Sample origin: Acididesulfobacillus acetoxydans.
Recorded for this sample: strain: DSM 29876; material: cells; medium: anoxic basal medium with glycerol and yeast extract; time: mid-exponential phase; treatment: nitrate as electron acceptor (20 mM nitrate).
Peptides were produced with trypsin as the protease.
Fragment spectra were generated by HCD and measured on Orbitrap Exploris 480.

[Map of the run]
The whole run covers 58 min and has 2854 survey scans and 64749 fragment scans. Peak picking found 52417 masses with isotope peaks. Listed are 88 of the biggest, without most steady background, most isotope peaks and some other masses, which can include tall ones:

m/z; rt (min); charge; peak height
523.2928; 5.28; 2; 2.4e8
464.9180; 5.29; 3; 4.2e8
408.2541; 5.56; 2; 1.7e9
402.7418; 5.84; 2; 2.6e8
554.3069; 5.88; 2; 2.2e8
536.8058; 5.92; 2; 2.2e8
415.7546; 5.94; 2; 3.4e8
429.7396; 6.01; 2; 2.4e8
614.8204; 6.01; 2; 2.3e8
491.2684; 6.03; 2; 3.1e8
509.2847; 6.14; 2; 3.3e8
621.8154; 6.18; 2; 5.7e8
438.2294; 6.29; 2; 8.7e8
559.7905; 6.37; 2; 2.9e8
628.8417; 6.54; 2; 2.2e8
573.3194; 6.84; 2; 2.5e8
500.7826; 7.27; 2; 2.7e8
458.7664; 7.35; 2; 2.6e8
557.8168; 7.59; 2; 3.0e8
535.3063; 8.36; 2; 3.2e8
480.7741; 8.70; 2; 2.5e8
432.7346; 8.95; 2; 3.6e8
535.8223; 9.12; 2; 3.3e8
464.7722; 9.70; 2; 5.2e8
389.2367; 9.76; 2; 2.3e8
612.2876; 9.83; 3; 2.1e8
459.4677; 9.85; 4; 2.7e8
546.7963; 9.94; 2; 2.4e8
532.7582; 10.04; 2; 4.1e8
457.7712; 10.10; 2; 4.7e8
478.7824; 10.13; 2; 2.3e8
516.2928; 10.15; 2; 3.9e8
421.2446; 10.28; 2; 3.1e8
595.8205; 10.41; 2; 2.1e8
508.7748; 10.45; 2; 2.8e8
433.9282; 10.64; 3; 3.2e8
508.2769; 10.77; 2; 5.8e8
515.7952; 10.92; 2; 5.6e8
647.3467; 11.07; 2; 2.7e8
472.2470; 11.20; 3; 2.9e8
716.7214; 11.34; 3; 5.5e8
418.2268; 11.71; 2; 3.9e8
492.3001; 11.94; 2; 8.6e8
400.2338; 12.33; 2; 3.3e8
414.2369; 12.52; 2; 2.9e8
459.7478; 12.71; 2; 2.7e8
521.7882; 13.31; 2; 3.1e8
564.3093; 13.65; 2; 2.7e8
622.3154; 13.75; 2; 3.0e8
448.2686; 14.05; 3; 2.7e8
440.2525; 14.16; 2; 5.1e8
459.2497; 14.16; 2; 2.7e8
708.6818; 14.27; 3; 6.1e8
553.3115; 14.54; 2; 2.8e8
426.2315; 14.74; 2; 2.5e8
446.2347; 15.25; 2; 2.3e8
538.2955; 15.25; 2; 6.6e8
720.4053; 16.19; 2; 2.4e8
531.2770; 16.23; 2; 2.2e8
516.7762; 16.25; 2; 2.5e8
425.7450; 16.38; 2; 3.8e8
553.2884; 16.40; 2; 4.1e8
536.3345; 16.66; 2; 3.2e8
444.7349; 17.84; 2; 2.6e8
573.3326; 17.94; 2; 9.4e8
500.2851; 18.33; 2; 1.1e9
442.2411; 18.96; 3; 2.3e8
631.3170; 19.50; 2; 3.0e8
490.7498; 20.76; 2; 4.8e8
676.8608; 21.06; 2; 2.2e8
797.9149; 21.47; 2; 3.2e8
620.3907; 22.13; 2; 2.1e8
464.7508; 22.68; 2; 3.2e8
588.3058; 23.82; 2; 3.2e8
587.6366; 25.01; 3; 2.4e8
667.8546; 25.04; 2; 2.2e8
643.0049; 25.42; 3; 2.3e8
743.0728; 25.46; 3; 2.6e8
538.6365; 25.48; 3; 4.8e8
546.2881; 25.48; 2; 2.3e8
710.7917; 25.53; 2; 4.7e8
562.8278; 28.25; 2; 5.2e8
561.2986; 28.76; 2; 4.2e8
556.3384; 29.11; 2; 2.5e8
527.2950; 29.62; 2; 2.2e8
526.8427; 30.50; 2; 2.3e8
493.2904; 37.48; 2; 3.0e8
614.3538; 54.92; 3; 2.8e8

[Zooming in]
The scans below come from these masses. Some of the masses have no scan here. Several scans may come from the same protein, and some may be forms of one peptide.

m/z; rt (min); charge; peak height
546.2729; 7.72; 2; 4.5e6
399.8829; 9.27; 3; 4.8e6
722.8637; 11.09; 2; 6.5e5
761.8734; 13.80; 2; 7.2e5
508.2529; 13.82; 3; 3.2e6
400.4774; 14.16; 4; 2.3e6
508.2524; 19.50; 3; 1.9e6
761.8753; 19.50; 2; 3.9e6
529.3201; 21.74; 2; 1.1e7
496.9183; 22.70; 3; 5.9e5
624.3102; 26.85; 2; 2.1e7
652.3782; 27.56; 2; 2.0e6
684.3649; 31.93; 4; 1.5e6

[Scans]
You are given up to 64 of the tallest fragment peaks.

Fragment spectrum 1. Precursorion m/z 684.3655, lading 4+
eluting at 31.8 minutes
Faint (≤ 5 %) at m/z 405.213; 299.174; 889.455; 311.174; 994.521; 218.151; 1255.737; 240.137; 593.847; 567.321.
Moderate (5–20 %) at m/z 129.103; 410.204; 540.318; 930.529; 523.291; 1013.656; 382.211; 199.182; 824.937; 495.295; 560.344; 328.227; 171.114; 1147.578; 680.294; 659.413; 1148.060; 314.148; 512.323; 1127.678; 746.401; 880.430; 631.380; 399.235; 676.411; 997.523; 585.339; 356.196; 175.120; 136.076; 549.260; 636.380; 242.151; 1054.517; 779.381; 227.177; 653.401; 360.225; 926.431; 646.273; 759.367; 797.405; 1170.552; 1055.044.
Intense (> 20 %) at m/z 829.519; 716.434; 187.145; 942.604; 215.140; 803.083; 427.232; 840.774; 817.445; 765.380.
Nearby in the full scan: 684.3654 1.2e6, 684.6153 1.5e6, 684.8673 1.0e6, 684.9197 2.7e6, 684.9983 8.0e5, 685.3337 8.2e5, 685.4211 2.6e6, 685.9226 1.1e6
Matches:
* TLILGEDSKEPYSDQKLADLLTER (0.99)
Source protein: DNA-directed RNA polymerase (DEACI_0314, A0A8S0XUS4)
Peak identities: 136.076 (imm Y) | 175.120 (y1) | 187.145 (a2) | 215.140 (b2) | 328.227 (b3) | 405.213 (y3) | 585.339 (y10-NH3++) | 593.847 (y10++) | 631.380 (y5) | 746.401 (y6) | 765.380 (y20+++) | 803.083 (y21+++) | 817.445 (y7) | 824.937 (y14++) | 840.774 (y22+++) | 889.455 (y15++) | 930.529 (y8) | 1147.578 (y20++)
Apparently also in the isolation window: LGANAILGVSLAAAK [z=2] - 171.114 (b2) | 218.151 (y2) | 242.151 (b3) | 356.196 (b4) | 360.225 (y4) | 427.232 (b5) | 540.318 (b6) | 560.344 (y6) | 653.401 (b7) | 659.413 (y7) | 716.434 (y8) | 829.519 (y9) | 942.604 (y10) | 1127.678 (y12) | 1255.737 (y14)

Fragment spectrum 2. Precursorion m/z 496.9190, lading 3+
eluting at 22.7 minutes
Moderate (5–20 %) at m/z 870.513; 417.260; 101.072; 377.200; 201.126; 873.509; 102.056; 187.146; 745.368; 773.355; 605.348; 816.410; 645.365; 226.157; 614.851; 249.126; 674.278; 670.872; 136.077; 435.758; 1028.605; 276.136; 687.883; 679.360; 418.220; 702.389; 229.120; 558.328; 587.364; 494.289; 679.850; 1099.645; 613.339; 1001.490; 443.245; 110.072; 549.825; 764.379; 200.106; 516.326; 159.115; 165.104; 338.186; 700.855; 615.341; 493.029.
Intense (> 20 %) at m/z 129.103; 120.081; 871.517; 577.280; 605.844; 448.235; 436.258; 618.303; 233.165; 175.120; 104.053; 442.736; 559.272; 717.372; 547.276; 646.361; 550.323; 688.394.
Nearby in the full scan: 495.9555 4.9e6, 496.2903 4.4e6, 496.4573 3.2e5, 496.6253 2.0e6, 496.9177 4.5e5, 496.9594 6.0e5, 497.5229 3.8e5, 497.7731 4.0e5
Matches:
* MKDLNAAS(-18.01)VEAAMR (0.85)
Source protein: Large ribosomal subunit protein uL11 (rplK, A0A8S0W6S9)
Peak identities: 102.056 (imm E) | 104.053 (imm M) | 175.120 (y1) | 377.200 (y3) | 448.235 (y4) | 559.272 (y5-H2O) | 577.280 (y5) | 679.360 (y13++) | 745.368 (y7) | 816.410 (y8) | 1001.490 (y10)

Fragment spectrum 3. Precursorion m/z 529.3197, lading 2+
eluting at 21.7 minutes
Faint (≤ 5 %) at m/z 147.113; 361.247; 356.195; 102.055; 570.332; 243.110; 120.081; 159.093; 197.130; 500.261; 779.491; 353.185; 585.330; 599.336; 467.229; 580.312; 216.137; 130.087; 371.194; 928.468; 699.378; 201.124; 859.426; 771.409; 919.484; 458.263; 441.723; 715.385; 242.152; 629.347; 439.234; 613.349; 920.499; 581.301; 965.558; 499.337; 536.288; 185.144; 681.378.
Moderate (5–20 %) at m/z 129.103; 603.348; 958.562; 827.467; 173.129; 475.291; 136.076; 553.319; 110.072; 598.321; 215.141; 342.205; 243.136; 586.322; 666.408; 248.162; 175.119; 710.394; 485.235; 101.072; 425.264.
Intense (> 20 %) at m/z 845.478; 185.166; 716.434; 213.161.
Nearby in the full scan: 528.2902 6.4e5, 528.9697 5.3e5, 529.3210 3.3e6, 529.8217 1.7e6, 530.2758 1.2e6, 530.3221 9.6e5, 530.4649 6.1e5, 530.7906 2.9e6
Matches:
* VIEIQNLTK (0.99)
Source protein: ABC transporter (DEACI_0901, A0A8S0W6Y9)
Peak identities: 101.072 (imm Q) | 102.055 (imm E) | 129.103 (y1-H2O) | 130.087 (y1-NH3) | 147.113 (y1) | 185.166 (a2) | 197.130 (LT-H2O internal) | 213.161 (b2) | 215.141 (LT internal) | 242.152 (IQ internal) | 243.110 (QN internal) | 243.136 (IE internal) | 248.162 (y2) | 342.205 (b3) | 353.185 (EIQ-H2O internal) | 356.195 (IQN internal) | 361.247 (y3) | 371.194 (EIQ internal) | 458.263 (y4-NH3) | 475.291 (y4) | 485.235 (EIQN internal) | 586.322 (y5-NH3) | 603.348 (y5) | 716.434 (y6) | 827.467 (y7-H2O) | 845.478 (y7) | 958.562 (y8)
Apparently also in the isolation window: LSKYQDALLQHIR [z=3] - 175.119 (y1) | 201.124 (b2) | 425.264 (y3) | 666.408 (y5) | 779.491 (y6) | 965.558 (y8)

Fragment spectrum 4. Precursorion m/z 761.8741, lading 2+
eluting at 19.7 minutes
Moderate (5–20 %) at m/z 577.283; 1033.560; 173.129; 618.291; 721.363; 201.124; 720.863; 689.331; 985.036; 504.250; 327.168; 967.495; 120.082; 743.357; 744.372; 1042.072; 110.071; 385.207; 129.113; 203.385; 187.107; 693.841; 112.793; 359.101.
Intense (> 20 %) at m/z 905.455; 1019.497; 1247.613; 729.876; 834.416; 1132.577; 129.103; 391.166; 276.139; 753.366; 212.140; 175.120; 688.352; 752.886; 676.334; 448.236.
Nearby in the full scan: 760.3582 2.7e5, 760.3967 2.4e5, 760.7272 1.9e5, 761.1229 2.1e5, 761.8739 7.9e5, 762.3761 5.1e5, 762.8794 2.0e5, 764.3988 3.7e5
Relative to scan 2, the neutral mass is about 34.00 Da heavier. Recurring here: that scan's y1, y4 and y5.
Matches:
* M(+15.99)KDLNAASVEAAMR (0.99)
Source protein: Large ribosomal subunit protein uL11 (rplK, A0A8S0W6S9)
Peak identities: 129.113 (imm R) | 175.120 (y1) | 187.107 (SV internal) | 212.140 (b2-CH4SO) | 276.139 (b2) | 327.168 (b3-CH4SO) | 391.166 (b3) | 448.236 (y4) | 504.250 (b4) | 577.283 (y5) | 618.291 (b5) | 688.352 (y13++) | 689.331 (b6) | 729.876 (prec-CH4SO++) | 753.366 (prec-NH3++) | 834.416 (y8) | 905.455 (y9) | 1019.497 (y10) | 1132.577 (y11) | 1247.613 (y12)

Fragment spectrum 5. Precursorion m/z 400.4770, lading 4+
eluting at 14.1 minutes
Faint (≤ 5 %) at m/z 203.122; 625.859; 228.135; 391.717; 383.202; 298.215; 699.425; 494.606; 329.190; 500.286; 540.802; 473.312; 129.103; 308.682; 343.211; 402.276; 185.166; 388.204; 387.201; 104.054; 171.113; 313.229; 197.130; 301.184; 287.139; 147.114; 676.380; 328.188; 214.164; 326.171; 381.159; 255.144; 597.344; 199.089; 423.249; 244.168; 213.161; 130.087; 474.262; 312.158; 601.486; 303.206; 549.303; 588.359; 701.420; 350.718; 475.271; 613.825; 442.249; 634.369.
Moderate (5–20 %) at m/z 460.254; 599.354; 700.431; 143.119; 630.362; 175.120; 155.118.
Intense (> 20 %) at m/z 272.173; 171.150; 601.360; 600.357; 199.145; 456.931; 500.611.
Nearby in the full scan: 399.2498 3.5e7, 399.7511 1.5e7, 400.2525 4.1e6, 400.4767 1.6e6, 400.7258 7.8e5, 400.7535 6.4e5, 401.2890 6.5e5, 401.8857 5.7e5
Matches:
* VMTGLIRPDRGEVR (0.98)
Source protein: ABC transporter (DEACI_0901, A0A8S0W6Y9)
Peak identities: 104.054 (imm M) | 175.120 (y1) | 203.122 (a2) | 308.682 (y5++) | 423.249 (y11+++) | 456.931 (y12+++) | 460.254 (y4) | 500.611 (y13+++) | 540.802 (y9-NH3++) | 597.344 (b6-H2O) | 625.859 (y11-NH3++) | 634.369 (y11++) | 676.380 (y12-NH3++)
Apparently also in the isolation window: VVVLDPR [z=2] - 199.145 (b2) | 272.173 (y2) | 298.215 (b3) | 387.201 (y3) | 500.286 (y4) | 599.354 (y5)

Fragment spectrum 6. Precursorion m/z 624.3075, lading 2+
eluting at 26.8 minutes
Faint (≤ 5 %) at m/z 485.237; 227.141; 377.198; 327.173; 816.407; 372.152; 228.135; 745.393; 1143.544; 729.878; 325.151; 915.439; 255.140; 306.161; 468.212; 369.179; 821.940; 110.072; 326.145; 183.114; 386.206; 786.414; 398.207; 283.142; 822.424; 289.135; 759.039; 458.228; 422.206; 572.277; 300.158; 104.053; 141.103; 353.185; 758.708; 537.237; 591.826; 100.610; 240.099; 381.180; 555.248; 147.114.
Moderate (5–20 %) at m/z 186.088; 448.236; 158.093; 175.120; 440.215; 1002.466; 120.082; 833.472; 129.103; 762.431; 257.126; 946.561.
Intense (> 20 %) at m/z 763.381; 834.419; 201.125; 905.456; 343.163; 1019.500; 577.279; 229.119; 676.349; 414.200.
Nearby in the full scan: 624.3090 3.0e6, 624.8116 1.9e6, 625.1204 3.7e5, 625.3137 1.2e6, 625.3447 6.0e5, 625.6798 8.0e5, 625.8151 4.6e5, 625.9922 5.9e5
Against scan 2, the neutral mass is about 241.13 Da lighter. The peaks in common include scan 2's y1, y3, y4 and y5.
Matches:
* DLNAASVEAAMR (0.99)
Source protein: Large ribosomal subunit protein uL11 (rplK, A0A8S0W6S9)
Peak identities: 104.053 (imm M) | 158.093 (y1-NH3) | 175.120 (y1) | 186.088 (NA internal) | 201.125 (a2) | 228.135 (LN internal) | 229.119 (b2) | 257.126 (NAA internal) | 289.135 (y2-NH3) | 300.158 (VEA internal) | 306.161 (y2) | 325.151 (b3-H2O) | 343.163 (b3) | 377.198 (y3) | 386.206 (a4) | 414.200 (b4) | 448.236 (y4) | 468.212 (b5-NH3) | 485.237 (b5) | 555.248 (b6-NH3) | 577.279 (y5) | 676.349 (y6) | 763.381 (y7) | 816.407 (y8-H2O) | 834.419 (y8) | 905.456 (y9) | 1002.466 (y10-NH3) | 1019.500 (y10)

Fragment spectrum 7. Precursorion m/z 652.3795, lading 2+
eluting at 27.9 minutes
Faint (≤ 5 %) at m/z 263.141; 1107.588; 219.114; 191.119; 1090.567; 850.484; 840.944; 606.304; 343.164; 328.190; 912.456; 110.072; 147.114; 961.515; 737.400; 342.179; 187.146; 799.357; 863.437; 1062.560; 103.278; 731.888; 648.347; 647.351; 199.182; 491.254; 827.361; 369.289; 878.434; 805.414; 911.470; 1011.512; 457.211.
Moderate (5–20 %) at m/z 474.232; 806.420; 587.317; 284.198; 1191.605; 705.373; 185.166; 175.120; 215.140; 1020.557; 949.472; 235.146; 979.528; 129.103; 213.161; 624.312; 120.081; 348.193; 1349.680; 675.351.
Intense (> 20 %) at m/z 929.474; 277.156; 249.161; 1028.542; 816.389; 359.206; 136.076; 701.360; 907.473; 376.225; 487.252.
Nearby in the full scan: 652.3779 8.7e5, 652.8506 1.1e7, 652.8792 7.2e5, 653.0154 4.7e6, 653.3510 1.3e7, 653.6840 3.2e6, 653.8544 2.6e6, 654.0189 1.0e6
Matches:
* LGLITTGGTIAMR (0.90)
Source protein: asparaginase (DEACI_1809, A0A8S0XBE9)
Peak identities: 175.120 (y1) | 284.198 (b3) | 587.317 (y12-NH3++) | 648.347 (y6) | 705.373 (y7) | 806.420 (y8) | 907.473 (y9) | 1020.557 (y10)
Apparently also in the isolation window: LYAFINQQEILHPNEK [z=3] - 147.114 (y1) | 277.156 (b2) | 348.193 (b3) | 487.252 (y4) | 624.312 (y5) | 737.400 (y6) | 850.484 (y7) | 979.528 (y8) | 1107.588 (y9) | 1349.680 (y11)

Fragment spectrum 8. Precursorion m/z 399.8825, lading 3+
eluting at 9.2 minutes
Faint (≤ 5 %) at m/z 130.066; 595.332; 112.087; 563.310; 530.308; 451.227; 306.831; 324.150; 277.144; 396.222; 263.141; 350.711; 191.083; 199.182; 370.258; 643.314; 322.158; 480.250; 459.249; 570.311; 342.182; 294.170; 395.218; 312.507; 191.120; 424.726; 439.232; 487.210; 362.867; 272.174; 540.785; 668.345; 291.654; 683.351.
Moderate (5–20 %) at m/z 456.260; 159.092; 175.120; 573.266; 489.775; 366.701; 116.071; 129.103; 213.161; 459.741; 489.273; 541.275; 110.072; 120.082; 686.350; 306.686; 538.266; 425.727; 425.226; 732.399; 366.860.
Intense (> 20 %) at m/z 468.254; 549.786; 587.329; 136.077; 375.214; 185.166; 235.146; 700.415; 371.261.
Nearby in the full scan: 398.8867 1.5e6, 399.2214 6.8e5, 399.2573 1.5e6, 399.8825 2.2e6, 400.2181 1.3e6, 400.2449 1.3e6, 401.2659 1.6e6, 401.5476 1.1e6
Matches:
* VYWHRPPSR (0.99)
Source protein: asparaginase (DEACI_1809, A0A8S0XBE9)
Peak identities: 110.072 (imm H) | 112.087 (imm R-NH3) | 136.077 (imm Y) | 159.092 (imm W) | 175.120 (y1) | 235.146 (a2) | 263.141 (b2) | 294.170 (HR internal) | 306.686 (y5++) | 312.507 (y7+++) | 324.150 (WH internal) | 342.182 (y3-NH3) | 366.701 (y6-NH3++) | 366.860 (y8+++) | 375.214 (y6++) | 439.232 (y4-NH3) | 456.260 (y4) | 459.249 (y7-H2O++) | 459.741 (b7-H2O++) | 468.254 (y7++) | 480.250 (WHR internal) | 487.210 (YWH internal) | 540.785 (y8-H2O++) | 541.275 (y8-NH3++) | 549.786 (y8++) | 595.332 (y5-NH3) | 643.314 (YWHR internal) | 732.399 (y6-NH3)

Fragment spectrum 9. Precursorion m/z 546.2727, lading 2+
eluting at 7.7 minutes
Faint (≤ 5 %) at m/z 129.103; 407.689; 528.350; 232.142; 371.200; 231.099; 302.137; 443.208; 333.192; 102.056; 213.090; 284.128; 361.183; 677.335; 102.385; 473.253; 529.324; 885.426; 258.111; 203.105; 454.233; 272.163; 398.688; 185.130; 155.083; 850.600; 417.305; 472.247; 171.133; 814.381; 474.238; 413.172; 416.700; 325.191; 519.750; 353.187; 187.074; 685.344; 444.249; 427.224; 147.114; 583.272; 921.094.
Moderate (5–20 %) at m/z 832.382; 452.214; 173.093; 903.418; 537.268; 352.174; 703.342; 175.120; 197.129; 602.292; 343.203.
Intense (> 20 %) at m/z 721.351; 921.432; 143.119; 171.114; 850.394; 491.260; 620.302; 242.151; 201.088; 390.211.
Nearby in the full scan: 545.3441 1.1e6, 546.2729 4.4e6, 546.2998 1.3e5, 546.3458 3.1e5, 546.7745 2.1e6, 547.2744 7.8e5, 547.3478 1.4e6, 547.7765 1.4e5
Matches:
* GLAETETGTGR (0.99)
Source protein: ABC transporter (DEACI_0901, A0A8S0W6Y9)
Peak identities: 102.056 (imm E) | 143.119 (a2) | 171.114 (b2) | 173.093 (AE-CO internal) | 175.120 (y1) | 185.130 (LA internal) | 201.088 (AE internal) | 203.105 (ET-CO internal) | 213.090 (ET-H2O internal) | 231.099 (ET internal) | 232.142 (y2) | 242.151 (b3) | 284.128 (AET-H2O internal) | 302.137 (AET internal) | 333.192 (y3) | 352.174 (y7-H2O++) | 353.187 (b4-H2O) | 361.183 (y7++) | 390.211 (y4) | 416.700 (y8-H2O++) | 444.249 (a5) | 452.214 (y9-H2O++) | 454.233 (b5-H2O) | 472.247 (b5) | 473.253 (y5-H2O) | 474.238 (y5-NH3) | 491.260 (y5) | 537.268 (prec-H2O++) | 583.272 (b6-H2O) | 602.292 (y6-H2O) | 620.302 (y6) | 703.342 (y7-H2O) | 721.351 (y7) | 832.382 (y8-H2O) | 850.394 (y8) | 903.418 (y9-H2O) | 921.432 (y9)

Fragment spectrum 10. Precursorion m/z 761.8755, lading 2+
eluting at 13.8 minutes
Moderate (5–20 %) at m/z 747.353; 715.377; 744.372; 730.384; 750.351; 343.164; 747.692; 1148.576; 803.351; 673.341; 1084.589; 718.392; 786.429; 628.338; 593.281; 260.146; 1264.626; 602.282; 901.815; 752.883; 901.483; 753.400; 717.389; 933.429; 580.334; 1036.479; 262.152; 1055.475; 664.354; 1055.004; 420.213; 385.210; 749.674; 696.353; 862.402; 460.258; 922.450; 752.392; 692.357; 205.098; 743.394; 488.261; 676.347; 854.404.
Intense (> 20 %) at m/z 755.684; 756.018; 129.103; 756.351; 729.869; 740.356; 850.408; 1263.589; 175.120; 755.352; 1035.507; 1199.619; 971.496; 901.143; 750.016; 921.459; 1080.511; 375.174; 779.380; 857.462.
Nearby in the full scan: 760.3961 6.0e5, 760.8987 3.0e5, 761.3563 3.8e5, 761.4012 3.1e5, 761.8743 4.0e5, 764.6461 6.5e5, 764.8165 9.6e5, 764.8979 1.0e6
Against scan 2, this peptide measures about 34.00 Da heavier. The peaks in common include that scan's y1. Shifted by that mass, divided by the ion's charge: scan 2's y7 to 779.380, y8 to 850.408, y10 to 1035.507, y13++ to 696.353.
Matches:
* MKDLNAASVEAAM(+15.99)R (0.99)
Source protein: Large ribosomal subunit protein uL11 (rplK, A0A8S0W6S9)
Peak identities: 175.120 (y1) | 260.146 (b2) | 343.164 (DLN internal) | 375.174 (b3) | 488.261 (b4) | 593.281 (y5) | 664.354 (y13-CH4SO++) | 673.341 (b6) | 692.357 (y6) | 696.353 (y13++) | 715.377 (y7-CH4SO) | 744.372 (b7) | 752.883 (prec-H2O++) | 779.380 (y7) | 850.408 (y8) | 857.462 (y9-CH4SO) | 921.459 (y9) | 971.496 (y10-CH4SO) | 1035.507 (y10) | 1084.589 (y11-CH4SO) | 1148.576 (y11) | 1199.619 (y12-CH4SO) | 1263.589 (y12)

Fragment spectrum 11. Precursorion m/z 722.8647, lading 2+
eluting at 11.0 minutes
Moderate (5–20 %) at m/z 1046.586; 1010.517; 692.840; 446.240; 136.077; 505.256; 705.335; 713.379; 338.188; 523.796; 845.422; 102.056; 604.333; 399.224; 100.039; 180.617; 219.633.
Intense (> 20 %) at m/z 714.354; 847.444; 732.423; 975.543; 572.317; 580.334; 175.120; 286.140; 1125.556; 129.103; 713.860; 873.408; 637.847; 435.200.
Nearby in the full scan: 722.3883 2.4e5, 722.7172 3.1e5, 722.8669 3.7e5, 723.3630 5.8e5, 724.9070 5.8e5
Matches:
* YRDGMHIPAASAR (0.90)
Source protein: DNA-directed RNA polymerase (DEACI_0314, A0A8S0XUS4)
Peak identities: 136.077 (imm Y) | 175.120 (y1) | 435.200 (b3) | 572.317 (y6) | 713.860 (prec-H2O++) | 714.354 (prec-NH3++) | 873.408 (b7) | 1010.517 (y10) | 1125.556 (y11)

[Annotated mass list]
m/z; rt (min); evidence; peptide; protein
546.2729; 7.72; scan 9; GLAETETGTGR; ABC transporter (A0A8S0W6Y9)
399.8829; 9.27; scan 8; VYWHRPPSR; asparaginase (A0A8S0XBE9)
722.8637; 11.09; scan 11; YRDGMHIPAASAR; DNA-directed RNA polymerase (A0A8S0XUS4)
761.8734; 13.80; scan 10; MKDLNAASVEAAM(+15.99)R; rplK
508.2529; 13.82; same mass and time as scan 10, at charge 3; MKDLNAASVEAAM(+15.99)R; rplK
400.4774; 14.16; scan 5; VMTGLIRPDRGEVR; ABC transporter (A0A8S0W6Y9)
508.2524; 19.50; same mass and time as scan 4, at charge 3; M(+15.99)KDLNAASVEAAMR; rplK
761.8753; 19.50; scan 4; M(+15.99)KDLNAASVEAAMR; rplK
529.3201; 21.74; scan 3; VIEIQNLTK; ABC transporter (A0A8S0W6Y9)
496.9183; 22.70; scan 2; MKDLNAAS(-18.01)VEAAMR; rplK
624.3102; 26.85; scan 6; DLNAASVEAAMR; rplK
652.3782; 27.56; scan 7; LGLITTGGTIAMR; asparaginase (A0A8S0XBE9)
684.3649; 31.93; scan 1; TLILGEDSKEPYSDQKLADLLTER; DNA-directed RNA polymerase (A0A8S0XUS4)

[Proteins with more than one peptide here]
- Scans 1 and 11: 2 peptides of DNA-directed RNA polymerase (DEACI_0314, A0A8S0XUS4). These scans cover residues 407-430 and 442-454 of its 457 residues.
- Scans 2, 4, 6 and 10: 2 peptides of Large ribosomal subunit protein uL11 (rplK, A0A8S0W6S9). These scans cover residues 113-126 of its 141 residues.
- Scans 3, 5 and 9: 3 peptides of ABC transporter (DEACI_0901, A0A8S0W6Y9). These scans cover residues 6-14, 51-64 and 179-189 of its 247 residues.
- Scans 7 and 8: 2 peptides of asparaginase (DEACI_1809, A0A8S0XBE9). These scans cover residues 3-15 and 185-193 of its 324 residues.